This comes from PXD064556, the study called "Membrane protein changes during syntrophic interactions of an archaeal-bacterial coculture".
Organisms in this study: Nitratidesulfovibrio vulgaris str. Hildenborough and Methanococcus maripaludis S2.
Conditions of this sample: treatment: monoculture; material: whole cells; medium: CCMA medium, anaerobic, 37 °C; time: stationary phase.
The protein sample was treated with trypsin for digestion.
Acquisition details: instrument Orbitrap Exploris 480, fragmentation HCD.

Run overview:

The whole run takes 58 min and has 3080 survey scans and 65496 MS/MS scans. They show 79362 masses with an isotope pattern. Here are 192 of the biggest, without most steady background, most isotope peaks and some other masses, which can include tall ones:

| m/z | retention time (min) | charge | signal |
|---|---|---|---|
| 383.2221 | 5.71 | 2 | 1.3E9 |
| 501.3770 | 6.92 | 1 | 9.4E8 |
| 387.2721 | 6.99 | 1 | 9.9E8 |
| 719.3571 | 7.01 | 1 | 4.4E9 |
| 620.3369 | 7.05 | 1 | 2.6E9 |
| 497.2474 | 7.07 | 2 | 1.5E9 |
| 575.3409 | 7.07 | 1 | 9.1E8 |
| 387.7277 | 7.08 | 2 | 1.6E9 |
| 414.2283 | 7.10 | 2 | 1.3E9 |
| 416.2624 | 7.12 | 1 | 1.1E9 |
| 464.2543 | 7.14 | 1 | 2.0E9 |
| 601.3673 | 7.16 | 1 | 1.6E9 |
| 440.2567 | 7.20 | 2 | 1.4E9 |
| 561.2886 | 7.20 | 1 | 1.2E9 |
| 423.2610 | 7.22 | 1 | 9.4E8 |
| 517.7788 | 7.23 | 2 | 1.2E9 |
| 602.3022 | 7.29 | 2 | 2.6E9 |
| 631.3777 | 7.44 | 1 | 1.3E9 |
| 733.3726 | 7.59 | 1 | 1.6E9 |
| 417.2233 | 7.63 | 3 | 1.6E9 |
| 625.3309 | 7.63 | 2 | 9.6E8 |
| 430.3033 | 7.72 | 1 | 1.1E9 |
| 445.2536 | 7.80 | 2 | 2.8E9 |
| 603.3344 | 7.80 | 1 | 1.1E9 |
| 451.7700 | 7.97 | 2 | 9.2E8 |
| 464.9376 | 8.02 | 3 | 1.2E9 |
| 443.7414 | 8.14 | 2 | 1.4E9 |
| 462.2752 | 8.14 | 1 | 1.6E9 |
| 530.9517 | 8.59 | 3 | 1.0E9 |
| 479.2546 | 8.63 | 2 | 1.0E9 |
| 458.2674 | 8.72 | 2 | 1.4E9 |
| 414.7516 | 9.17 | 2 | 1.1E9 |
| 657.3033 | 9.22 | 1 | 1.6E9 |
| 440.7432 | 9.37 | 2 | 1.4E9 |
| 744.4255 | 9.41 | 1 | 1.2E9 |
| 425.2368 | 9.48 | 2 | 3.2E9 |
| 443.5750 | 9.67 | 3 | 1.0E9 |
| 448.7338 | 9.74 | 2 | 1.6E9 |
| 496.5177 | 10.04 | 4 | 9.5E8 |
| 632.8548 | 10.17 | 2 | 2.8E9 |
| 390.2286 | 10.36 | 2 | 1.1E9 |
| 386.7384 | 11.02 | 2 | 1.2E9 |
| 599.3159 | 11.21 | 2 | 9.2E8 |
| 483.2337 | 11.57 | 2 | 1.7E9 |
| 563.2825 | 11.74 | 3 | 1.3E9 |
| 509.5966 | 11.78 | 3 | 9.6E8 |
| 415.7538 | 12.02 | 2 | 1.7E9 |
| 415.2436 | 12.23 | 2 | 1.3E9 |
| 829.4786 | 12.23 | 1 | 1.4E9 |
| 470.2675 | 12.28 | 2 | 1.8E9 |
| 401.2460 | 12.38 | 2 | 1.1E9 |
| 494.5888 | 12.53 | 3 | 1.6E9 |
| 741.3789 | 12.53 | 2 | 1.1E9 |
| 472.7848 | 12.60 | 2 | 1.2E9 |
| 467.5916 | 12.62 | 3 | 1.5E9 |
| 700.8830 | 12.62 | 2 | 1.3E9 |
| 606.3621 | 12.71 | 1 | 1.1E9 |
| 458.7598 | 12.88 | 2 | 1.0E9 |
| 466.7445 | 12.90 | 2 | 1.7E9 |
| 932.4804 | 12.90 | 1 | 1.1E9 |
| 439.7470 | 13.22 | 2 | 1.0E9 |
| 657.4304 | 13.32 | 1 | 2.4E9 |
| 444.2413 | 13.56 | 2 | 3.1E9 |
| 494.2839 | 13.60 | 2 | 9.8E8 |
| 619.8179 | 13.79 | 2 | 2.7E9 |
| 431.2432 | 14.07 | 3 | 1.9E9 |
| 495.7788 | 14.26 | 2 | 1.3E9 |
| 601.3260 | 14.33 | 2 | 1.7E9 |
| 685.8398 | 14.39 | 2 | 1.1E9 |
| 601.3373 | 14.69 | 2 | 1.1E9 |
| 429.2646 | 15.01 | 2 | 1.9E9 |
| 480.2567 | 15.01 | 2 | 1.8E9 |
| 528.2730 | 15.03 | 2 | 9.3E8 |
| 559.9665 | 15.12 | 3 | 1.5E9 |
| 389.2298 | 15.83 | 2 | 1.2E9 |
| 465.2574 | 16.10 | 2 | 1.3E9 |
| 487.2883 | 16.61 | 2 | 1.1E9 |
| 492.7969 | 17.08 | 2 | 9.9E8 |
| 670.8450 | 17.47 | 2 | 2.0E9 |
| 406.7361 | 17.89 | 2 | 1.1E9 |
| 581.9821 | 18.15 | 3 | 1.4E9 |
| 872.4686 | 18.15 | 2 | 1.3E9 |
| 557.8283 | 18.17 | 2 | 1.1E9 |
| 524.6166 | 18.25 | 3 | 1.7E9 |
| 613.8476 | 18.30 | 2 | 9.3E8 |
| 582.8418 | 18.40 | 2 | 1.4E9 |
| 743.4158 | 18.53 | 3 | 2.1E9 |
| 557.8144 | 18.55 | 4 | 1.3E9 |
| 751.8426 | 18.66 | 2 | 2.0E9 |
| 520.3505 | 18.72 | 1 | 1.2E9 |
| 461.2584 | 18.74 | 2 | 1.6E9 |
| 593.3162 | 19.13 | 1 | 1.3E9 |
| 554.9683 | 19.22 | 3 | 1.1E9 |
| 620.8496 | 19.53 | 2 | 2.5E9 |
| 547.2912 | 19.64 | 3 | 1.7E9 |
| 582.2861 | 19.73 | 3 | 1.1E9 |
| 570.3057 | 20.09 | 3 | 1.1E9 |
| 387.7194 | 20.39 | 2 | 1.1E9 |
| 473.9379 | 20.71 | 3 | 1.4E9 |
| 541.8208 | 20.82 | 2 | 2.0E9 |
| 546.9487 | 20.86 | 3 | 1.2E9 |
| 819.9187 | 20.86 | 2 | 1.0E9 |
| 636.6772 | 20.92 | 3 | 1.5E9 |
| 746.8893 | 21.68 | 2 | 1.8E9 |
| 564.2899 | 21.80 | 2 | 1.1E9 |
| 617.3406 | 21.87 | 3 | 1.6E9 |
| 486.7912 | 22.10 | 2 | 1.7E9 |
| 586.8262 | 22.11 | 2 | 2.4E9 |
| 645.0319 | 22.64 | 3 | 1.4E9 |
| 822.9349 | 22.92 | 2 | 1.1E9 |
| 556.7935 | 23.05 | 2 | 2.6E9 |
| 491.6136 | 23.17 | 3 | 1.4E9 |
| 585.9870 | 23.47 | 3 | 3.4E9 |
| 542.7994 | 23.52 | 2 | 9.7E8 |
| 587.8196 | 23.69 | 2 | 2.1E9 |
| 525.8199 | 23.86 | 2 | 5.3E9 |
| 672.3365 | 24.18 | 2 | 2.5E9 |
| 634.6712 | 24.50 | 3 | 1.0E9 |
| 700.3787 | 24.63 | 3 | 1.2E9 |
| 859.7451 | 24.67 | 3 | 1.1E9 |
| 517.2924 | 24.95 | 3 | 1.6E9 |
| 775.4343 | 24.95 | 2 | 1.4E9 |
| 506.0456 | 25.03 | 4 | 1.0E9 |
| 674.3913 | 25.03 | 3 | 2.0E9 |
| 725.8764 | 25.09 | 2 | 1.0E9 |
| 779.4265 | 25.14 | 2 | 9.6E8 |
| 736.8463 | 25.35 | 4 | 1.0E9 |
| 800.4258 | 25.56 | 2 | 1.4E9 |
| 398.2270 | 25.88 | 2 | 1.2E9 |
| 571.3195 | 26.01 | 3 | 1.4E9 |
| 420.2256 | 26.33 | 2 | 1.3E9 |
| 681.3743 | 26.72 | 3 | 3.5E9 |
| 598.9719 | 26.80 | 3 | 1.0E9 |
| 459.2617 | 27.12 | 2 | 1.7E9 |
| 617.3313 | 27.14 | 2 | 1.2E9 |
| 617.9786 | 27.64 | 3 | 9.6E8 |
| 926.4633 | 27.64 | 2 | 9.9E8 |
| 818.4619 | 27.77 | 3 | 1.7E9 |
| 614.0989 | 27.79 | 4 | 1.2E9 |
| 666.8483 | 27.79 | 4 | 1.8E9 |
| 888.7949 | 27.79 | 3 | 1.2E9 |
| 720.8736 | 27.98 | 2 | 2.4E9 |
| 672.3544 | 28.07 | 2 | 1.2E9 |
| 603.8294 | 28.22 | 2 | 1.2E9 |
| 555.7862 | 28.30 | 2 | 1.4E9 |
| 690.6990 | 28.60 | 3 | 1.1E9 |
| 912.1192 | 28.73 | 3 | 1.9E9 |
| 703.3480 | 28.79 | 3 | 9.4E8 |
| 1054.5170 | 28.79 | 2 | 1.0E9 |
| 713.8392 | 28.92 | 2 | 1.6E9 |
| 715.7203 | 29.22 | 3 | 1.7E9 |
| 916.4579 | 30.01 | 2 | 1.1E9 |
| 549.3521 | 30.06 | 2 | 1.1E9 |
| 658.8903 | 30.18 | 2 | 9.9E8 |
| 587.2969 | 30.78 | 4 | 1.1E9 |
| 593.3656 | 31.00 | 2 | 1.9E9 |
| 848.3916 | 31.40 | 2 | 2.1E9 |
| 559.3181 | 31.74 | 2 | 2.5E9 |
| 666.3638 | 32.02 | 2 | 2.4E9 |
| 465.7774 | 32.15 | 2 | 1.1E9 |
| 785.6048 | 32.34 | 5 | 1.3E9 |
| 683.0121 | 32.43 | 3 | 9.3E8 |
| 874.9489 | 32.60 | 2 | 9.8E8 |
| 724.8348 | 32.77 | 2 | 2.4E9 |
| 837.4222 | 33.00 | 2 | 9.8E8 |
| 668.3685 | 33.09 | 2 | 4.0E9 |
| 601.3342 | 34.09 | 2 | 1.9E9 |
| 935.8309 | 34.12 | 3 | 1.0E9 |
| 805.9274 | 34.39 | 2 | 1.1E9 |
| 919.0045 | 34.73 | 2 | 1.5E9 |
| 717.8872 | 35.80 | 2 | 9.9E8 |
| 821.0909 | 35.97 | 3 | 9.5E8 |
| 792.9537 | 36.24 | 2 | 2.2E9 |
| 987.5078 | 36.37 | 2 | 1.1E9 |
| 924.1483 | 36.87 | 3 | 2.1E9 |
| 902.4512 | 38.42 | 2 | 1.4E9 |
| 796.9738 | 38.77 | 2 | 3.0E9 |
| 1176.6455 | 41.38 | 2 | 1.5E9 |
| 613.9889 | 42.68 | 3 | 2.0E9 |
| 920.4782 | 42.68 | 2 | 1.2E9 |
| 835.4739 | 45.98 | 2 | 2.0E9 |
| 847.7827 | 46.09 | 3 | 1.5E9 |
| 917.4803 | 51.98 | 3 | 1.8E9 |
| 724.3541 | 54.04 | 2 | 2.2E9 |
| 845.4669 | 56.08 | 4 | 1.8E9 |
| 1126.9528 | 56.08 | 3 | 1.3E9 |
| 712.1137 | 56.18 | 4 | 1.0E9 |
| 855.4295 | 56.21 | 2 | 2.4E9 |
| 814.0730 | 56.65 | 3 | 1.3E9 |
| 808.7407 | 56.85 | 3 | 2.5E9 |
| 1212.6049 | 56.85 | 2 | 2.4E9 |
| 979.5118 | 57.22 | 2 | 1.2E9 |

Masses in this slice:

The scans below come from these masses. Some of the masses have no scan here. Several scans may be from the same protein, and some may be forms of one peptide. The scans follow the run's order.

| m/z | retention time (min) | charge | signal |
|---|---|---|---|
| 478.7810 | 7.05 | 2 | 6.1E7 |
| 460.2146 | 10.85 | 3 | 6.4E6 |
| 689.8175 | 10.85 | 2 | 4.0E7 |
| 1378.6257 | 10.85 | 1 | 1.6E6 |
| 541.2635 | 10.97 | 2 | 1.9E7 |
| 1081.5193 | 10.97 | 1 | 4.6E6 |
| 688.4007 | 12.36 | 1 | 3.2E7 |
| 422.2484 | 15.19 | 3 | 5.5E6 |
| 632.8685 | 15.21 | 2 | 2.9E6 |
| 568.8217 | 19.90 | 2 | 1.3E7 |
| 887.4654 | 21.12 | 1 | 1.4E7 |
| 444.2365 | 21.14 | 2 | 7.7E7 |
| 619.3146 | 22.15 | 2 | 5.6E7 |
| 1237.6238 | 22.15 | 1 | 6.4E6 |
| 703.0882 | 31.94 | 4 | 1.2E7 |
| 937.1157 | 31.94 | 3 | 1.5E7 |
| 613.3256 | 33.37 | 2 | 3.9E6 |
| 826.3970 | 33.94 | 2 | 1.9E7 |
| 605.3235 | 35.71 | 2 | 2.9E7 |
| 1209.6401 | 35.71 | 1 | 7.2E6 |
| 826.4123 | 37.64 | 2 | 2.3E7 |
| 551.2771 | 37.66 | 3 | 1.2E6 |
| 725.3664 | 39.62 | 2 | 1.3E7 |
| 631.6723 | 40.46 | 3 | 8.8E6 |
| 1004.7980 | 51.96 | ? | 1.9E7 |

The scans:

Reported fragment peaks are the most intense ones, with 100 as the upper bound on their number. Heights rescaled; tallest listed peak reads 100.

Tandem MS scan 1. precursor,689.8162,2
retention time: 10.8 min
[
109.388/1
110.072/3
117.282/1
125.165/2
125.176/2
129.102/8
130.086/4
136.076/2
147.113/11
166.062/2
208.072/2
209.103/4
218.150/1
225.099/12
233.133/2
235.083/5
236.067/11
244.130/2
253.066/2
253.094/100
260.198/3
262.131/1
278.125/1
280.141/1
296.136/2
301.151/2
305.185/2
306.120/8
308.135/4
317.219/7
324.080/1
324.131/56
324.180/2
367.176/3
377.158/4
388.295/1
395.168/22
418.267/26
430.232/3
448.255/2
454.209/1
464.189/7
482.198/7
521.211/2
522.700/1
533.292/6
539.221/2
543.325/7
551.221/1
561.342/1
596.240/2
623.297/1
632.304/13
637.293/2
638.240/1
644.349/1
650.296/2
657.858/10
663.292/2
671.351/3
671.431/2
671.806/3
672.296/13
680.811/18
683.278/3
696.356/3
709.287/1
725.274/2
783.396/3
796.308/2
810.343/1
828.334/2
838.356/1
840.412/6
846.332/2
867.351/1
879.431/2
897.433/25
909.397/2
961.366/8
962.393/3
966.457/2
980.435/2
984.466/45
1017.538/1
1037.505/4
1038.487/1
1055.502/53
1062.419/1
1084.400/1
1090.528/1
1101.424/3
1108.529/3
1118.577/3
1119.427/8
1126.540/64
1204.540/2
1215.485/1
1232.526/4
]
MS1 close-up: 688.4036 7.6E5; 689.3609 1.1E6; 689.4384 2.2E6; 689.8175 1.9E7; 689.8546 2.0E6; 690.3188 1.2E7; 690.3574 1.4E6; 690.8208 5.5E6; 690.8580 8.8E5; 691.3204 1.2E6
Assignment: DHAASGGSYDTGIK (99%)
Source protein: Lysine--tRNA ligase (lysS, P0CW67)
Interpreted peaks: 110.072 imm(H), 129.102 y1-H2O, 130.086 y1-NH3, 136.076 imm(Y), 147.113 y1, 209.103 int HA, 225.099 a2, 235.083 b2-H2O, 253.094 b2, 260.198 y2, 280.141 int HAA, 296.136 a3, 306.120 b3-H2O, 317.219 y3, 324.131 b3, 367.176 a4, 377.158 b4-H2O, 395.168 b4, 418.267 y4, 454.209 a5, 464.189 b5-H2O, 482.198 b5, 521.211 b6-H2O, 522.700 b11-H2O++, 533.292 y5, 539.221 b6, 551.221 b12-H2O++, 596.240 b7, 623.297 y13-H2O++, 632.304 y13++, 680.811 p-H2O++, 683.278 b8, 696.356 y6, 783.396 y7, 828.334 b9-H2O, 840.412 y8, 846.332 b9, 879.431 y9-H2O, 897.433 y9, 961.366 b10, 966.457 y10-H2O, 984.466 y10, 1055.502 y11, 1062.419 b11, 1101.424 b12-H2O, 1108.529 y12-H2O, 1119.427 b12, 1126.540 y12, 1232.526 b13

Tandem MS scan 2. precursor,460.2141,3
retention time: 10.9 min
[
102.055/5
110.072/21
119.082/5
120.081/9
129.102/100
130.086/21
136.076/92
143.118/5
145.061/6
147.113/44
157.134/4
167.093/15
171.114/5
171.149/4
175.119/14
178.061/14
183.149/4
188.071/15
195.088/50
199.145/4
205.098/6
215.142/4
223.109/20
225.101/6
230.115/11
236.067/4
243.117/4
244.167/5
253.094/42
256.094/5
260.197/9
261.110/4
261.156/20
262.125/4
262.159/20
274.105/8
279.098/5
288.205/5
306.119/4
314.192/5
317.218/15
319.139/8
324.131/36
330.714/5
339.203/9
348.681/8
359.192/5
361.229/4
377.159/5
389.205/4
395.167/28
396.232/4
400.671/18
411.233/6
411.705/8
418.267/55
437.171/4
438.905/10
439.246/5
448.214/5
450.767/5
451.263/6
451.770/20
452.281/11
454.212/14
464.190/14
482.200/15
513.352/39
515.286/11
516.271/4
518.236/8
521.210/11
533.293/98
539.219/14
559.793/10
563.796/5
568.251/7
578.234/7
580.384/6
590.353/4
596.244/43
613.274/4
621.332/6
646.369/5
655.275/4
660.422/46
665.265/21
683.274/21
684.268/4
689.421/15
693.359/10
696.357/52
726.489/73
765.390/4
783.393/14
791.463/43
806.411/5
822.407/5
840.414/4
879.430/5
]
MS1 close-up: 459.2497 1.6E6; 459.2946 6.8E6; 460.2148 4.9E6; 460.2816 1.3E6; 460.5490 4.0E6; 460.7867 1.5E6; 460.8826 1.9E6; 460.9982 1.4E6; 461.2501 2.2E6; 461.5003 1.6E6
Same neutral mass as scan 1, in a different charge state and at about the same time. Recurring here: scan 1's y1, y2, y3, y4, y5, y6, y7 and y8.
Assignment: DHAASGGSYDTGIK (99%)
Source protein: Lysine--tRNA ligase (lysS, P0CW67)
Interpreted peaks: 110.072 imm(H), 129.102 y1-H2O, 130.086 y1-NH3, 136.076 imm(Y), 143.118 int GI-CO, 145.061 int SG, 147.113 y1, 171.114 int GI, 225.101 a2, 230.115 int AAS, 253.094 b2, 256.094 int DTG-H2O, 260.197 y2, 261.110 b6-H2O++, 274.105 int DTG, 279.098 int YD, 306.119 b3-H2O, 317.218 y3, 324.131 b3, 348.681 y6++, 377.159 b4-H2O, 395.167 b4, 411.705 y8-H2O++, 418.267 y4, 437.171 int YDTG, 454.212 p-H2O+++, 464.190 b5-H2O, 482.200 b5, 515.286 y5-H2O, 516.271 y5-NH3, 521.210 b6-H2O, 533.293 y5, 539.219 b6, 568.251 a7, 578.234 b7-H2O, 596.244 b7, 665.265 b8-H2O, 683.274 b8, 696.357 y6, 783.393 y7, 822.407 y8-H2O, 840.414 y8

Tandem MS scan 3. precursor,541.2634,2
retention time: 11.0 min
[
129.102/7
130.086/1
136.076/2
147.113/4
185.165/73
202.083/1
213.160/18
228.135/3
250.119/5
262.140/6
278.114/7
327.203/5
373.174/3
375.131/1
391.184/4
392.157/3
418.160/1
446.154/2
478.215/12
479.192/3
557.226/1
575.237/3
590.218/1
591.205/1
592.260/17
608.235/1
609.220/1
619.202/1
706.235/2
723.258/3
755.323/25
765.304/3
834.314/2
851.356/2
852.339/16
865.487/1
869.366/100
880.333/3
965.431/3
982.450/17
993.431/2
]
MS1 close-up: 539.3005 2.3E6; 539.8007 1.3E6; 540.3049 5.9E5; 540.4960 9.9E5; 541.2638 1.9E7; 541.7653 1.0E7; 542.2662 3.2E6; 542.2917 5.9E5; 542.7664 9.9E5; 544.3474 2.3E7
Assignment: VINYNSEDK (99%)
Source protein: Lysine--tRNA ligase (lysS, P0CW67)
Interpreted peaks: 129.102 y1-H2O, 130.086 y1-NH3, 136.076 imm(Y), 147.113 y1, 185.165 a2, 202.083 int NS, 213.160 b2, 228.135 int IN, 250.119 int NY-CO, 262.140 y2, 278.114 int NY, 327.203 b3, 373.174 y3-H2O, 391.184 y3, 392.157 int NYN, 446.154 int NSED, 478.215 y4, 479.192 int NYNS, 575.237 y5-NH3, 592.260 y5, 755.323 y6, 851.356 y7-H2O, 852.339 y7-NH3, 869.366 y7, 965.431 y8-NH3, 982.450 y8

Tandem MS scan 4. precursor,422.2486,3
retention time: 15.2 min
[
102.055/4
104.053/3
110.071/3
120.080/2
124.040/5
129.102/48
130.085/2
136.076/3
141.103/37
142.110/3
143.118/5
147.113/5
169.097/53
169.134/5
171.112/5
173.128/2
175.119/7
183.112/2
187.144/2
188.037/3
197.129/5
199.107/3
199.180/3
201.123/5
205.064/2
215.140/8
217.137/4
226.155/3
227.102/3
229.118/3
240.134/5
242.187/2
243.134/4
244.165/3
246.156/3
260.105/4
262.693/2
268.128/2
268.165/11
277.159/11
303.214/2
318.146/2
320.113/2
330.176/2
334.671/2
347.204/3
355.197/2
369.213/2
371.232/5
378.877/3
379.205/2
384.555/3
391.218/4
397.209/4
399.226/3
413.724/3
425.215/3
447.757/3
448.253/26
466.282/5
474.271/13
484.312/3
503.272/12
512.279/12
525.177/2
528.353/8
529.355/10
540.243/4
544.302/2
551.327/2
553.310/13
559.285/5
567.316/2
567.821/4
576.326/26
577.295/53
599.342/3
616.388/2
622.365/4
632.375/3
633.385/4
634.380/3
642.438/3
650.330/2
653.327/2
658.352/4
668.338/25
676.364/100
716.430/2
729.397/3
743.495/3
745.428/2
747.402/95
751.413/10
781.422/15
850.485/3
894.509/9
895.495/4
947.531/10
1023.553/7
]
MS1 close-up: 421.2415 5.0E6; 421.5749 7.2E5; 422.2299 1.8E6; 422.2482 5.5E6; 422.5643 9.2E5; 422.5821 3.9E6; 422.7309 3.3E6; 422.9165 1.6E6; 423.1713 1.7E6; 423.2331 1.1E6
Assignment: IKELLDSYRK (50%); alternatively IKEILDSYRK (50%)
Mass alone cannot separate the I and L versions.
Source protein: Lysine--tRNA ligase (lysS, P0CW67)
Interpreted peaks (best match): 102.055 imm(E), 129.102 y1-H2O, 130.085 y1-NH3, 136.076 imm(Y), 147.113 y1, 242.187 b2, 277.159 y4++, 303.214 y2, 334.671 y5++, 371.232 b3, 384.555 y9+++, 391.218 y6++, 447.757 y7++, 466.282 y3, 484.312 b4, 503.272 y8-H2O++, 512.279 y8++, 553.310 y4, 567.316 y9-H2O++, 576.326 y9++, 650.330 y5-H2O, 668.338 y5, 781.422 y6, 894.509 y7, 1023.553 y8

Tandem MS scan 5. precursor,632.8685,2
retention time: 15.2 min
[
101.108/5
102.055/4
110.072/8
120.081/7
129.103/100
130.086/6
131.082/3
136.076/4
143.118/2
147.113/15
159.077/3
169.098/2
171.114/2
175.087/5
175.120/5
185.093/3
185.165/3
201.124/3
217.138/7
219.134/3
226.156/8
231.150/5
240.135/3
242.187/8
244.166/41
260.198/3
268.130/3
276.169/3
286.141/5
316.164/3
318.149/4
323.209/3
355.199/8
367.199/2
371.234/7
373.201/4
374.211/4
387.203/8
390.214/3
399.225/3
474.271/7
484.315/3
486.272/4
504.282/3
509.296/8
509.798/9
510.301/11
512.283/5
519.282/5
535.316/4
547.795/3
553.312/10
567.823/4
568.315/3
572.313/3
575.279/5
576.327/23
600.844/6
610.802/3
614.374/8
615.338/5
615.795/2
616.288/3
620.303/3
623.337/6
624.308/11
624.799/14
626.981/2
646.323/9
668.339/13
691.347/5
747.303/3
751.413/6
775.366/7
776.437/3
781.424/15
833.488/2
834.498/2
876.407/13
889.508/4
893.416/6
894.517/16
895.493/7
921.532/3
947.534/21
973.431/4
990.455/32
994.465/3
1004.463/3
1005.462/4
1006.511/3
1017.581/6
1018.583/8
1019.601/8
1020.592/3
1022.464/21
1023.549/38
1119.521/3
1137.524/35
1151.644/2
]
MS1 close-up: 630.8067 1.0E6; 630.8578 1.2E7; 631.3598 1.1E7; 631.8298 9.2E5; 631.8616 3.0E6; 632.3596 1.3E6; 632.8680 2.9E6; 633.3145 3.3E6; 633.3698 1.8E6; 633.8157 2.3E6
Assignment: IKELLDSYRK (50%); alternatively IKEILDSYRK (50%)
Mass alone cannot separate the I and L versions.
Source protein: Lysine--tRNA ligase (lysS, P0CW67)
Interpreted peaks (best match): 101.108 imm(K), 102.055 imm(E), 129.103 y1-H2O, 130.086 y1-NH3, 136.076 imm(Y), 147.113 y1, 242.187 b2, 371.234 b3, 484.315 b4, 512.283 y8++, 553.312 y4, 576.327 y9++, 668.339 y5, 781.424 y6, 894.517 y7, 1023.549 y8, 1151.644 y9

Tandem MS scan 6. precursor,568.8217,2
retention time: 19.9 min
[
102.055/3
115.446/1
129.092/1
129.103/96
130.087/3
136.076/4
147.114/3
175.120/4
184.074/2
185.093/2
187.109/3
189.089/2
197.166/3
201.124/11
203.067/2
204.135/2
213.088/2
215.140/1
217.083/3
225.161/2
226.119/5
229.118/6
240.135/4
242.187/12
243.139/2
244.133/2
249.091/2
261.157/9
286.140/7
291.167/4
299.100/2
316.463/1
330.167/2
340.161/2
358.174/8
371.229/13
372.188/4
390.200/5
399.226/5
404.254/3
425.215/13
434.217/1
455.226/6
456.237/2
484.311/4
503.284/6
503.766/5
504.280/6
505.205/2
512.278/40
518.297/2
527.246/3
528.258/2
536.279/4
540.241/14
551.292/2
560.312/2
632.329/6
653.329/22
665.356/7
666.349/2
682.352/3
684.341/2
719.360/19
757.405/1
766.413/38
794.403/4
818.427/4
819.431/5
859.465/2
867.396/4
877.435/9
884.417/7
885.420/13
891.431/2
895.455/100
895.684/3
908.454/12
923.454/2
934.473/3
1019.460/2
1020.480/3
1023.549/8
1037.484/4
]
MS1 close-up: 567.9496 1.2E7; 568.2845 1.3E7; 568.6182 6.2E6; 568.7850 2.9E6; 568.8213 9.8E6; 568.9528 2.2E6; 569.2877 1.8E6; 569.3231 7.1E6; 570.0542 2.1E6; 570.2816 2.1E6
Assignment: IKELLDSYR (50%); alternatively IKEILDSYR (50%)
Mass alone cannot separate the I and L versions.
Source protein: Lysine--tRNA ligase (lysS, P0CW67)
Interpreted peaks (best match): 102.055 imm(E), 136.076 imm(Y), 175.120 y1, 201.124 int LD-CO, 203.067 int DS, 225.161 b2-NH3, 229.118 int LD, 242.187 b2, 371.229 b3, 425.215 y3, 484.311 b4, 503.766 y8-NH3++, 512.278 y8++, 540.241 y4, 560.312 p-NH3++, 653.329 y5, 766.413 y6, 877.435 y7-H2O, 895.455 y7, 1023.549 y8
Apparently also in the isolation window: KNDPLNSDVSEIENK/3 at m/z 567.95, with 147.114 y1, 261.157 y2, 358.174 b3, 390.200 y3, 455.226 b4, 503.284 y4, 632.329 y5, 682.352 b6, 719.360 y6, 818.427 y7, 884.417 b8, 1020.480 y9

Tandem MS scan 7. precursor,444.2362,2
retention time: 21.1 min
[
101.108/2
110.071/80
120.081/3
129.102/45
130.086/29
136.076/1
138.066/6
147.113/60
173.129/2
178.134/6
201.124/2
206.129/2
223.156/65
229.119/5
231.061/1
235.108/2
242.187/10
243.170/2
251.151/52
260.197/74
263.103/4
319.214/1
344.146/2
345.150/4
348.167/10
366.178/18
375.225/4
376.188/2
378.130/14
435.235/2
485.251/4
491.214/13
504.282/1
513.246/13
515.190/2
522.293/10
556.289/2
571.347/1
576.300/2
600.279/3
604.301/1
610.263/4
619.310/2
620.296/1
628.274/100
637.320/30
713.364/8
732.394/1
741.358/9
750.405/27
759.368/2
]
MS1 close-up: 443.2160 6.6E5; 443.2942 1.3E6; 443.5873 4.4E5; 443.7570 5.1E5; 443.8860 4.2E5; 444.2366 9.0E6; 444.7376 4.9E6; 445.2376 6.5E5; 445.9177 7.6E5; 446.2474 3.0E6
Assignment: HIDFDLK (99%)
Source protein: Lysine--tRNA ligase (lysS, P0CW67)
Interpreted peaks: 101.108 imm(K), 110.071 imm(H), 120.081 imm(F), 129.102 y1-H2O, 130.086 y1-NH3, 147.113 y1, 201.124 int ID-CO, 223.156 a2, 229.119 int ID, 235.108 int DF-CO, 242.187 y2-H2O, 243.170 y2-NH3, 251.151 b2, 260.197 y2, 263.103 int DF, 348.167 b3-H2O, 366.178 b3, 375.225 y3, 376.188 int IDF, 378.130 int DFD, 435.235 p-H2O++, 485.251 a4, 491.214 int IDFD, 504.282 y4-H2O, 513.246 b4, 522.293 y4, 600.279 a5, 610.263 b5-H2O, 619.310 y5-H2O, 620.296 y5-NH3, 628.274 b5, 637.320 y5, 713.364 a6, 732.394 y6-H2O, 741.358 b6, 750.405 y6

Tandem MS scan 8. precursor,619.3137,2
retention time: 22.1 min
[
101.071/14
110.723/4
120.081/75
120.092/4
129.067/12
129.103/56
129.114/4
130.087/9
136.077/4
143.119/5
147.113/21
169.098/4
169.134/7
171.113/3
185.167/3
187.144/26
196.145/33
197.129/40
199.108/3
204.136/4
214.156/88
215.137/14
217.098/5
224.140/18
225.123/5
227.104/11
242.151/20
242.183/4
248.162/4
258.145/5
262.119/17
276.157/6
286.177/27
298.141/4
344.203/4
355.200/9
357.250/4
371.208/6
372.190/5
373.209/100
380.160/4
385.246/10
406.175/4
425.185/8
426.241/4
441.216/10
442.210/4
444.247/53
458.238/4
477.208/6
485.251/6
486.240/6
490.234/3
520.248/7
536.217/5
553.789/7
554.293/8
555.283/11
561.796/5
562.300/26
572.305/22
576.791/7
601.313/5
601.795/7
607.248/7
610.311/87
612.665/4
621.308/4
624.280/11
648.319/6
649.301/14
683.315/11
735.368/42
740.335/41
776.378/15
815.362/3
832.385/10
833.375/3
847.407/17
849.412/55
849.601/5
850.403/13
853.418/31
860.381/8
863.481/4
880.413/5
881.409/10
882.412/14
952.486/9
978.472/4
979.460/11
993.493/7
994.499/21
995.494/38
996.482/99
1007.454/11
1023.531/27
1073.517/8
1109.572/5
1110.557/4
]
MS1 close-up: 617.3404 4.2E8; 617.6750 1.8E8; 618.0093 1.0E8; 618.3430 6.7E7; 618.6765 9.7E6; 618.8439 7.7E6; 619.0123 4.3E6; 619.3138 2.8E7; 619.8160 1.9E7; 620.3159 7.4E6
Assignment: QIFNYQAPEK (99%)
Source protein: Lysine--tRNA ligase (lysS, P0CW67)
Interpreted peaks: 101.071 a1, 120.081 imm(F), 129.103 y1-H2O, 130.087 y1-NH3, 136.077 imm(Y), 147.113 y1, 169.098 int AP, 199.108 int PE-CO, 214.156 a2, 224.140 b2-H2O, 225.123 b2-NH3, 227.104 int PE, 242.151 b2, 258.145 y2-H2O, 262.119 int FN, 276.157 y2, 298.141 int APE, 355.200 y3-H2O, 371.208 b3-H2O, 372.190 b3-NH3, 373.209 y3, 406.175 int NYQ, 425.185 int FNY, 444.247 y4, 477.208 int NYQA, 485.251 b4-H2O, 486.240 b4-NH3, 490.234 y8-NH3++, 554.293 y5-H2O, 555.283 y9++, 572.305 y5, 610.311 p-H2O++, 648.319 b5-H2O, 649.301 b5-NH3, 735.368 y6, 776.378 b6-H2O, 832.385 y7-NH3, 847.407 b7-H2O, 849.412 y7, 978.472 y8-H2O, 979.460 y8-NH3, 996.482 y8, 1073.517 b9-H2O, 1109.572 y9

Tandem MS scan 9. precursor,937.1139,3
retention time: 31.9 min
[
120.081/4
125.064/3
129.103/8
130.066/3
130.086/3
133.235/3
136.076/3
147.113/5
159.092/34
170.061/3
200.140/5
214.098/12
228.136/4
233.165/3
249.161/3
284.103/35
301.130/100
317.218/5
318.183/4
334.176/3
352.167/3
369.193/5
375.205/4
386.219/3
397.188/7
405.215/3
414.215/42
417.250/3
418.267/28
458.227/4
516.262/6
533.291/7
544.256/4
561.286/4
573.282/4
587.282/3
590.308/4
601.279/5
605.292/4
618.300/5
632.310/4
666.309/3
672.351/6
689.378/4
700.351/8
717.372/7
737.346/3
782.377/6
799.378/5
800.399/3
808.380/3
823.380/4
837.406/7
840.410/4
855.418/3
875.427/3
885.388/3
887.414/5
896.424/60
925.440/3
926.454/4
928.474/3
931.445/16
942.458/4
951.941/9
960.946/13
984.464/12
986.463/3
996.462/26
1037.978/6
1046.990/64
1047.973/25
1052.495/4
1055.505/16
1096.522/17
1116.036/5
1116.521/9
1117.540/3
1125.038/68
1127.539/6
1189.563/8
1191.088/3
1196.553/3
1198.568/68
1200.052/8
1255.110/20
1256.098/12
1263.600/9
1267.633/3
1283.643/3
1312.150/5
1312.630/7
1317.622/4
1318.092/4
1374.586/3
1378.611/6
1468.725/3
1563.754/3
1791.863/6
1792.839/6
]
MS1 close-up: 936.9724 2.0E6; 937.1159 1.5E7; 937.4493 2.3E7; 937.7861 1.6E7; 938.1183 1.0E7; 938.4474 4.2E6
Relative to scan 2, the neutral mass is about 1430.70 Da heavier. Shared peaks include scan 2's y1, y3, y4, y5 and y8.
Assignment: WNIFGVTAEPMGKDHAASGGSYDTGIK (99%)
Source protein: Lysine--tRNA ligase (lysS, P0CW67)
Interpreted peaks: 120.081 imm(F), 129.103 y1-H2O, 130.086 y1-NH3, 136.076 imm(Y), 147.113 y1, 159.092 imm(W), 200.140 int NI-CO, 228.136 int NI, 284.103 b2-NH3, 301.130 b2, 317.218 y3, 318.183 int IFG, 375.205 int NIF, 386.219 a3, 397.188 b3-NH3, 405.215 int FGVT, 414.215 b3, 417.250 int IFGV, 418.267 y4, 516.262 y5-NH3, 533.291 y5, 544.256 b4-NH3, 561.286 b4, 590.308 a5, 601.279 b5-NH3, 618.300 b5, 632.310 y13++, 666.309 int PMGKDH, 689.378 a6, 700.351 b6-NH3, 717.372 b6, 782.377 y16++, 799.378 y24+++, 800.399 b7-H2O, 823.380 y8-NH3, 840.410 y8, 887.414 y18-H2O++, 896.424 y18++, 931.445 p-NH3+++, 951.941 y19-H2O++, 960.946 y19++, 984.464 y10, 996.462 y20++, 1037.978 y21-H2O++, 1046.990 y21++, 1055.505 y11, 1096.522 y22++, 1116.036 y23-H2O++, 1116.521 y23-NH3++, 1125.038 y23++, 1189.563 y24-H2O++, 1196.553 b23++, 1198.568 y24++, 1255.110 y25++, 1263.600 y13, 1312.150 y26++, 1378.611 y14, 1563.754 y16, 1791.863 y18

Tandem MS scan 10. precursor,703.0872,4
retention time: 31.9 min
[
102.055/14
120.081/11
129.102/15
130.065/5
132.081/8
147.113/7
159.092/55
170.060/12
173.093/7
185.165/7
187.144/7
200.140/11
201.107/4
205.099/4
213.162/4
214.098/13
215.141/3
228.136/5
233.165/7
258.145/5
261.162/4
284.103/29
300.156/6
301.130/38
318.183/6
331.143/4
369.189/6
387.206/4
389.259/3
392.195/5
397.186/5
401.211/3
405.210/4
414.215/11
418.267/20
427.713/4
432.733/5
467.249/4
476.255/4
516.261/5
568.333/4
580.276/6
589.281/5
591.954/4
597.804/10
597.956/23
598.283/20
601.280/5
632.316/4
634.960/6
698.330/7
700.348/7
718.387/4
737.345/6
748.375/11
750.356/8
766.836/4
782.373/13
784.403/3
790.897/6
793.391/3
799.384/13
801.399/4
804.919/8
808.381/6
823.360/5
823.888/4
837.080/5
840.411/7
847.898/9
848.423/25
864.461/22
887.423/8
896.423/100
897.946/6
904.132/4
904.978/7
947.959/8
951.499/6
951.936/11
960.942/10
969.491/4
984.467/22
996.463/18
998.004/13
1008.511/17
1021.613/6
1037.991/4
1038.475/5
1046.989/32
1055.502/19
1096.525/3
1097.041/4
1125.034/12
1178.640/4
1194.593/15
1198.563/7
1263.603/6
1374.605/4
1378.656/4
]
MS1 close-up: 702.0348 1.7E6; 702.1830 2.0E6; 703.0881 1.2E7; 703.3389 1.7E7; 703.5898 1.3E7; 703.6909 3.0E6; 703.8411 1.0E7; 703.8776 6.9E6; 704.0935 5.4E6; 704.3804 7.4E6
Same neutral mass as scan 9, in a different charge state and at about the same time. The peaks in common include that scan's y18++, y19++, y20++, y21++, y22++, y23++, y24++ and y24+++.
Assignment: WNIFGVTAEPMGKDHAASGGSYDTGIK (99%)
Source protein: Lysine--tRNA ligase (lysS, P0CW67)
Interpreted peaks: 102.055 imm(E), 120.081 imm(F), 129.102 y1-H2O, 147.113 y1, 159.092 imm(W), 173.093 int TA, 200.140 int NI-CO, 205.099 int FG, 228.136 int NI, 233.165 int IF-CO, 258.145 y5-H2O++, 261.162 int IF, 284.103 b2-NH3, 301.130 b2, 318.183 int IFG, 392.195 y7++, 397.186 b3-NH3, 414.215 b3, 418.267 y4, 516.261 y5-NH3, 597.956 y18+++, 601.280 b5-NH3, 698.330 y21+++, 700.348 b6-NH3, 750.356 y23+++, 782.373 y16++, 799.384 y24+++, 801.399 b7-NH3, 837.080 y25+++, 840.411 y8, 847.898 y17++, 887.423 y18-H2O++, 896.423 y18++, 947.959 b18-H2O++, 951.936 y19-H2O++, 960.942 y19++, 984.467 y10, 996.463 y20++, 1037.991 y21-H2O++, 1038.475 y11-NH3, 1046.989 y21++, 1055.502 y11, 1096.525 y22++, 1125.034 y23++, 1198.563 y24++, 1263.603 y13
Apparently also in the isolation window: LVWGSPITNYTR/2 at m/z 703.88, with 213.162 b2, 864.461 y7, 951.499 y8, 1008.511 y9, 1194.593 y10

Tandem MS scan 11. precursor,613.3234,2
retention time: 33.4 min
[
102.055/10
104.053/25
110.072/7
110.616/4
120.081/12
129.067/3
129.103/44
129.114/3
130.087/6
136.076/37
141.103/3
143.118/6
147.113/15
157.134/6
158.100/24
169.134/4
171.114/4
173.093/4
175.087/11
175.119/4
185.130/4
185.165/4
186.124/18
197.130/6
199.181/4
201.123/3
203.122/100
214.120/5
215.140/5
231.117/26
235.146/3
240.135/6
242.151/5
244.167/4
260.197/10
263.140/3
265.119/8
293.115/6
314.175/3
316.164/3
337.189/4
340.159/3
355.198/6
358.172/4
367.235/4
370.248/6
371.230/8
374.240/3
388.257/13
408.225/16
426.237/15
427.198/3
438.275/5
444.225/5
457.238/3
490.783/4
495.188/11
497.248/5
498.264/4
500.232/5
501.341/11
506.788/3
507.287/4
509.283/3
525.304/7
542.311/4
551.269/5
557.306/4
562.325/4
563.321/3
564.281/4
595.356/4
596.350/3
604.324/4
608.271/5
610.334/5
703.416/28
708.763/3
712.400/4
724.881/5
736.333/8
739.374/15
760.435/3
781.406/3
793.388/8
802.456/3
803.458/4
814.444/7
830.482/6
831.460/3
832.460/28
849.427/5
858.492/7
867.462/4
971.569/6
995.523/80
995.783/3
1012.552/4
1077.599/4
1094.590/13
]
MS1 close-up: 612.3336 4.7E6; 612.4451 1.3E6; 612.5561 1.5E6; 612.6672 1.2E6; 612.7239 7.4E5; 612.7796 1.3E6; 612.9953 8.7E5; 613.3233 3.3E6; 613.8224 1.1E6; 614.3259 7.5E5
Assignment: MVYEW(ox)IQLK (90%)
Source protein: Lysine--tRNA ligase (lysS, P0CW67)
Interpreted peaks: 102.055 imm(E), 104.053 imm(M), 129.103 y1-H2O, 130.087 y1-NH3, 136.076 imm(Y), 147.113 y1, 203.122 a2, 231.117 b2, 235.146 int VY-CO, 242.151 int IQ, 260.197 y2, 263.140 int VY, 265.119 int YE-CO, 293.115 int YE, 316.164 int W(ox)I, 370.248 y3-H2O, 371.230 y3-NH3, 388.257 y3, 444.225 int W(ox)IQ, 495.188 int YEW(ox), 498.264 y7++, 501.341 y4, 557.306 int W(ox)IQL, 608.271 int YEW(ox)I, 703.416 y5, 814.444 y6-H2O, 832.460 y6, 995.523 y7, 1094.590 y8

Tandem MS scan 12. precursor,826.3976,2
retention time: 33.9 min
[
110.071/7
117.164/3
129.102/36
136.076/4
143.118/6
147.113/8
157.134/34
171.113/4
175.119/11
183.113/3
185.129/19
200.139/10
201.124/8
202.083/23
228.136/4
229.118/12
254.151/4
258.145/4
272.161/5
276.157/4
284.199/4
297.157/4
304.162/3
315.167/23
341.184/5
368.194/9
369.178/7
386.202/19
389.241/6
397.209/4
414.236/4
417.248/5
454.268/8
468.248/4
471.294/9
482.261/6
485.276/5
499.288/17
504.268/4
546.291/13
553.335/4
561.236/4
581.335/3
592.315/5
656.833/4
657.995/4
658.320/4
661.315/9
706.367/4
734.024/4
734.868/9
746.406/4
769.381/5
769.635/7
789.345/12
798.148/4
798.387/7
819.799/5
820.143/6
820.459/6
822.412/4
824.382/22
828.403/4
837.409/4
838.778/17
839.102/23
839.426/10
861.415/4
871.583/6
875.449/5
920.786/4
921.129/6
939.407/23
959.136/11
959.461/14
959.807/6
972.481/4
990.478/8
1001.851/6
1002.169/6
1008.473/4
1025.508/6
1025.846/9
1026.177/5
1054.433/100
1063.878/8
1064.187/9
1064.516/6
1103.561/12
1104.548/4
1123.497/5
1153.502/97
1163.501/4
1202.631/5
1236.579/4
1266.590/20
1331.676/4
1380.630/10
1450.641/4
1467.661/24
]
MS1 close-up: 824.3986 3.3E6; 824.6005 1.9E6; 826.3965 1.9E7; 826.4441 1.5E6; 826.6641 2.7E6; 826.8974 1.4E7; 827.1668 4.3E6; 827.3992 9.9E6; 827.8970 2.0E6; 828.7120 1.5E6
Assignment: AISNLVDDYDELER (99%)
Source protein: Lysine--tRNA ligase (lysS, P0CW67)
Interpreted peaks: 136.076 imm(Y), 157.134 a2, 175.119 y1, 183.113 int IS-H2O, 185.129 b2, 200.139 int NL-CO, 201.124 int IS, 202.083 int SN, 228.136 int NL, 254.151 b3-H2O, 272.161 b3, 297.157 int ISN-H2O, 304.162 y2, 315.167 int ISN, 368.194 b4-H2O, 369.178 b4-NH3, 386.202 b4, 414.236 int SNLV, 417.248 y3, 471.294 a5, 482.261 b5-NH3, 499.288 b5, 546.291 y4, 581.335 b6-NH3, 661.315 y5, 824.382 y6, 939.407 y7, 1054.433 y8, 1153.502 y9, 1266.590 y10, 1380.630 y11, 1450.641 y12-NH3, 1467.661 y12

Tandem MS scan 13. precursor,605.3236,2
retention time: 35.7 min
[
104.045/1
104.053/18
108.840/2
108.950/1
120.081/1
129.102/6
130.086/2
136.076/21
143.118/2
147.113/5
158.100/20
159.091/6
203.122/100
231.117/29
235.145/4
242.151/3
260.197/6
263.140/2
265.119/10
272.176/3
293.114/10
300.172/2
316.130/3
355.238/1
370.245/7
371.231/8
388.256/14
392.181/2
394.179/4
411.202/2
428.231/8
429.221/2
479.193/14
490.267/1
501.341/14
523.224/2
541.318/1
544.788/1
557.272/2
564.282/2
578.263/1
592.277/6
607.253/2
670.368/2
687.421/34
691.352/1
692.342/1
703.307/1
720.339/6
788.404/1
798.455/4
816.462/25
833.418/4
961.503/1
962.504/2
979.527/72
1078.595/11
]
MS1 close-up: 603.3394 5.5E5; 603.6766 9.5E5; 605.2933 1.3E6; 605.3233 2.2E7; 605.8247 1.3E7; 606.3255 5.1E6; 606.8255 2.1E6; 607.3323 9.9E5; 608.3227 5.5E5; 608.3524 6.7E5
Relative to scan 11, the neutral mass is about 16.00 Da lighter. Recurring here: that scan's b2, y1, y2, y3 and y4. Moved by the same mass, divided by the ion's charge: scan 11's y5 to 687.421, y6 to 816.462, y7 to 979.527, y7++ to 490.267, y8 to 1078.595.
Assignment: MVYEWIQLK (99%)
Source protein: Lysine--tRNA ligase (lysS, P0CW67)
Interpreted peaks: 104.053 imm(M), 129.102 y1-H2O, 130.086 y1-NH3, 136.076 imm(Y), 147.113 y1, 159.091 imm(W), 203.122 a2, 231.117 b2, 235.145 int VY-CO, 242.151 int IQ, 260.197 y2, 263.140 int VY, 265.119 int YE-CO, 272.176 int WI-CO, 293.114 int YE, 300.172 int WI, 316.130 int EW, 355.238 int IQL, 370.245 y3-H2O, 371.231 y3-NH3, 388.256 y3, 392.181 int VYE, 394.179 b3, 428.231 int WIQ, 479.193 int YEW, 490.267 y7++, 501.341 y4, 523.224 b4, 541.318 int WIQL, 557.272 int EWIQ, 578.263 int VYEW, 592.277 int YEWI, 687.421 y5, 798.455 y6-H2O, 816.462 y6, 962.504 y7-NH3, 979.527 y7, 1078.595 y8

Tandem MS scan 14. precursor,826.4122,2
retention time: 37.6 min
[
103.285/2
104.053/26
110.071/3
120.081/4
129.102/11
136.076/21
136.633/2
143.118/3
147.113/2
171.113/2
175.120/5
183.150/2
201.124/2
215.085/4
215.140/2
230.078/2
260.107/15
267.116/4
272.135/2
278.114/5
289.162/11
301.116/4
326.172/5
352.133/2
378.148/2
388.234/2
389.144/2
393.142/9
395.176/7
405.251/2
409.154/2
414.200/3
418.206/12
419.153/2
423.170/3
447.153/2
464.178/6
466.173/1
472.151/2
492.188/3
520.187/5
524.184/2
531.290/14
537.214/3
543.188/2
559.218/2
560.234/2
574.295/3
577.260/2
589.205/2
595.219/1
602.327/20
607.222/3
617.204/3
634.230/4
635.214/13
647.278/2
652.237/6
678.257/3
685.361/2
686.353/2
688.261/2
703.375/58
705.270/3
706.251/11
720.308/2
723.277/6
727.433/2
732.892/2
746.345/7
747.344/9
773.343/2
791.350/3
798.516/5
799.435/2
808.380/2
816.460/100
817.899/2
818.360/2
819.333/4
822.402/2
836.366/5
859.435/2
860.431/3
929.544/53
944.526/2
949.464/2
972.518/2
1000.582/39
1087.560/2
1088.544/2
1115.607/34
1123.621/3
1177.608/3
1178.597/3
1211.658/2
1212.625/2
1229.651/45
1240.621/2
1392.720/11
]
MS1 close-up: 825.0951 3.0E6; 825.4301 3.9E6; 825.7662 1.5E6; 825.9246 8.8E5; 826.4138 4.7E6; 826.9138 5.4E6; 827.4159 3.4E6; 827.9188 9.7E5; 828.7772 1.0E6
Assignment: AGMYNDAIITALENR (99%)
Source protein: Lysine--tRNA ligase (lysS, P0CW67)
Interpreted peaks: 104.053 imm(M), 136.076 imm(Y), 175.120 y1, 215.140 int IT, 230.078 int ND, 260.107 b3, 272.135 y2-NH3, 278.114 int YN, 289.162 y2, 301.116 int NDA, 352.133 int GMY, 393.142 int YND, 395.176 a4, 409.154 int MYN, 414.200 int NDAI, 418.206 y3, 423.170 b4, 464.178 int YNDA, 520.187 b5-NH3, 524.184 int MYND, 531.290 y4, 537.214 b5, 602.327 y5, 634.230 b6-H2O, 635.214 b6-NH3, 652.237 b6, 685.361 y6-H2O, 686.353 y6-NH3, 703.375 y6, 705.270 b7-H2O, 706.251 b7-NH3, 723.277 b7, 799.435 y7-NH3, 816.460 y7, 817.899 p-NH3++, 818.360 b8-H2O, 819.333 b8-NH3, 836.366 b8, 929.544 y8, 1000.582 y9, 1115.607 y10, 1212.625 y11-NH3, 1229.651 y11, 1392.720 y12
Apparently also in the isolation window: KYLPDTSGISNPLDLIGDADVNR/3 at m/z 825.10, with 388.234 y3, 405.251 b3, 574.295 y5, 746.345 y7, 859.435 y8, 972.518 y9

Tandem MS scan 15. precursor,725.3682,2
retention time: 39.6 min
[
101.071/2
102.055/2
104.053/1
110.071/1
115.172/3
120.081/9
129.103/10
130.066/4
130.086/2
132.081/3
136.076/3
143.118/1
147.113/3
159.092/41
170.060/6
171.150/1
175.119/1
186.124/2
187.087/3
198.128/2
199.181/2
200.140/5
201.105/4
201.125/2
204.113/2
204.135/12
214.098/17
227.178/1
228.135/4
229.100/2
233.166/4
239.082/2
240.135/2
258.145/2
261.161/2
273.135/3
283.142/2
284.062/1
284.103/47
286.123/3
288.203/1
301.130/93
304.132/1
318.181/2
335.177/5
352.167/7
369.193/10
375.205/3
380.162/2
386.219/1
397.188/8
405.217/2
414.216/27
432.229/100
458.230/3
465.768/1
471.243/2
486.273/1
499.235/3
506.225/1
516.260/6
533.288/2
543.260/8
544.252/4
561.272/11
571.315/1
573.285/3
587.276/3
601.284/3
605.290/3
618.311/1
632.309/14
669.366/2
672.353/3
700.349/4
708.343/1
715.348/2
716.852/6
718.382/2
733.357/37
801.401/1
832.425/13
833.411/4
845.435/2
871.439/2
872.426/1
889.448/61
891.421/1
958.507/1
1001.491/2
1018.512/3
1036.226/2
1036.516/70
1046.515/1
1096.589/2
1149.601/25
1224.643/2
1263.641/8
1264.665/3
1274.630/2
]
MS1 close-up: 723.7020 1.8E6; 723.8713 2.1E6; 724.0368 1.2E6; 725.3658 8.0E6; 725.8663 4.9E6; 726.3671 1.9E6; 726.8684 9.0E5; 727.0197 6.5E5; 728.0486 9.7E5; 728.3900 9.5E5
Compared with scan 10, this peptide measures about 1359.60 Da lighter. The peaks in common include that scan's b2, b3 and y1.
Assignment: WNIFGVTAEPMGK (99%)
Source protein: Lysine--tRNA ligase (lysS, P0CW67)
Interpreted peaks: 102.055 imm(E), 104.053 imm(M), 120.081 imm(F), 129.103 y1-H2O, 130.086 y1-NH3, 147.113 y1, 159.092 imm(W), 186.124 y2-H2O, 200.140 int NI-CO, 201.105 int PM-CO, 201.125 int VT, 204.135 y2, 228.135 int NI, 229.100 int PM, 233.166 int IF-CO, 240.135 int GVT-H2O, 258.145 int GVT, 261.161 int IF, 273.135 a2, 284.103 b2-NH3, 286.123 int PMG, 301.130 b2, 318.181 int IFG, 335.177 y3, 375.205 int NIF, 386.219 a3, 397.188 b3-NH3, 405.217 int FGVT, 414.216 b3, 432.229 y4, 543.260 y5-H2O, 544.252 b4-NH3, 601.284 b5-NH3, 618.311 b5, 632.309 y6, 700.349 b6-NH3, 715.348 y7-H2O, 716.852 p-NH3++, 733.357 y7, 801.401 b7-NH3, 832.425 y8, 872.426 b8-NH3, 1036.516 y10, 1149.601 y11, 1263.641 y12

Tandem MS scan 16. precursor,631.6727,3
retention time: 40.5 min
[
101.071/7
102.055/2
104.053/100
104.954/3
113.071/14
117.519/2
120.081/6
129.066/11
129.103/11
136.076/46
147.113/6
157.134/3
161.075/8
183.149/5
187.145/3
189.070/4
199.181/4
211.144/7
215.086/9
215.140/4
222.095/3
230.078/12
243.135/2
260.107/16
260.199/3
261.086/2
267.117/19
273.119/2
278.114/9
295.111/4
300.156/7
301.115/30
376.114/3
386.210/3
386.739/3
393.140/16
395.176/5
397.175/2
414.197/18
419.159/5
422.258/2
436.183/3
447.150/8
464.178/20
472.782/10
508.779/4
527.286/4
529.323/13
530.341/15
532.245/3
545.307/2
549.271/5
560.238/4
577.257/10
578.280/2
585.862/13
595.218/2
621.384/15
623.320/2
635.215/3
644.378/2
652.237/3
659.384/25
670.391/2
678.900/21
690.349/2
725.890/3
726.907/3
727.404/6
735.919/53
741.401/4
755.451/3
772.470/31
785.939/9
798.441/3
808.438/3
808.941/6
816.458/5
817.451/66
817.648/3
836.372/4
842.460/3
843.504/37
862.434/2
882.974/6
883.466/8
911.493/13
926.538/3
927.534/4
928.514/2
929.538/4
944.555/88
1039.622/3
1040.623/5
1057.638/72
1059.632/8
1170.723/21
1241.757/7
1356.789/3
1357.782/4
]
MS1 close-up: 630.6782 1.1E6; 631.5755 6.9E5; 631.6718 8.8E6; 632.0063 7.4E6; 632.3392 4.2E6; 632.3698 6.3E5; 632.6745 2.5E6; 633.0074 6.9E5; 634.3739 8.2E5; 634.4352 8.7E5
Against scan 14, the neutral mass is about 241.19 Da heavier. Recurring here: that scan's b3, b6 and b8. Moved by the same mass: that scan's y2 to 530.341 (y4 here), y3 to 659.384 (y5 here), y4 to 772.470 (y6 here), y5 to 843.504 (y7 here), y6 to 944.555 (y8 here).
Assignment: AGMYNDAIITALENRLK (99%)
Source protein: Lysine--tRNA ligase (lysS, P0CW67)
Interpreted peaks: 101.071 a2, 102.055 imm(E), 104.053 imm(M), 129.066 b2, 129.103 y1-H2O, 136.076 imm(Y), 147.113 y1, 161.075 int GM-CO, 187.145 int IT-CO, 189.070 int GM, 215.140 int IT, 230.078 int ND, 243.135 int LE, 260.107 b3, 260.199 y2, 267.117 int MY-CO, 278.114 int YN, 295.111 int MY, 300.156 int DAI, 301.115 int NDA, 386.739 y6++, 393.140 int YND, 414.197 int NDAI, 422.258 y7++, 464.178 int YNDA, 472.782 y8++, 529.323 y9++, 530.341 y4, 545.307 y14+++, 585.862 y10++, 621.384 y11++, 635.215 b6-NH3, 652.237 b6, 659.384 y5, 670.391 y12-NH3++, 678.900 y12++, 726.907 y13-H2O++, 727.404 y13-NH3++, 735.919 y13++, 755.451 y6-NH3, 772.470 y6, 808.438 y14-H2O++, 808.941 y14-NH3++, 817.451 y14++, 836.372 b8, 843.504 y7, 882.974 y15++, 926.538 y8-H2O, 927.534 y8-NH3, 944.555 y8, 1039.622 y9-H2O, 1040.623 y9-NH3, 1057.638 y9, 1170.723 y10, 1241.757 y11, 1356.789 y12, 1357.782 y12 13C

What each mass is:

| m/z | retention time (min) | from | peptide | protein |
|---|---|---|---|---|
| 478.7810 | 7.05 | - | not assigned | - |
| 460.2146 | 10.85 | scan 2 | DHAASGGSYDTGIK | lysS |
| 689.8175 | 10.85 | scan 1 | DHAASGGSYDTGIK | lysS |
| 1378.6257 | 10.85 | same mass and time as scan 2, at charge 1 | DHAASGGSYDTGIK | lysS |
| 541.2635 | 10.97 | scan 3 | VINYNSEDK | lysS |
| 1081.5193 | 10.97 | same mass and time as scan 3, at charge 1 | VINYNSEDK | lysS |
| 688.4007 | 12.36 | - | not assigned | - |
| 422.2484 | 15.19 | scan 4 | IKELLDSYRK (I or L uncertain) | lysS |
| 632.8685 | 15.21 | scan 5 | IKELLDSYRK (I or L uncertain) | lysS |
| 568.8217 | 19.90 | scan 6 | IKELLDSYR (I or L uncertain) | lysS |
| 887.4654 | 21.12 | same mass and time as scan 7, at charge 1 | HIDFDLK | lysS |
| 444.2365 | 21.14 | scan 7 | HIDFDLK | lysS |
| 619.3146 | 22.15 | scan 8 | QIFNYQAPEK | lysS |
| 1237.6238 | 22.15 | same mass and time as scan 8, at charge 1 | QIFNYQAPEK | lysS |
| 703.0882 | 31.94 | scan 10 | WNIFGVTAEPMGKDHAASGGSYDTGIK | lysS |
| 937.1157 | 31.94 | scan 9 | WNIFGVTAEPMGKDHAASGGSYDTGIK | lysS |
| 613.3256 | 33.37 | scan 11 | MVYEW(ox)IQLK | lysS |
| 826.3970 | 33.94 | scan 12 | AISNLVDDYDELER | lysS |
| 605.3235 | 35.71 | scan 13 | MVYEWIQLK | lysS |
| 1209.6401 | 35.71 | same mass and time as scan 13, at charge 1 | MVYEWIQLK | lysS |
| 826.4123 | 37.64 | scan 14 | AGMYNDAIITALENR | lysS |
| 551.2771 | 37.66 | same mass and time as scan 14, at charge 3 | AGMYNDAIITALENR | lysS |
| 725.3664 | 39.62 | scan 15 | WNIFGVTAEPMGK | lysS |
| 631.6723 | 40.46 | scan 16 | AGMYNDAIITALENRLK | lysS |
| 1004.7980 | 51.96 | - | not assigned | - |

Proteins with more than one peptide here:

- Scans 1, 2, 3, 4, 5, 6, 7, 8, 9, 10, 11, 12, 13, 14, 15 and 16: 12 peptides of Lysine--tRNA ligase (lysS, P0CW67). These scans cover residues 131-157, 182-190, 223-249, 253-271 and 313-333 of its 533 residues.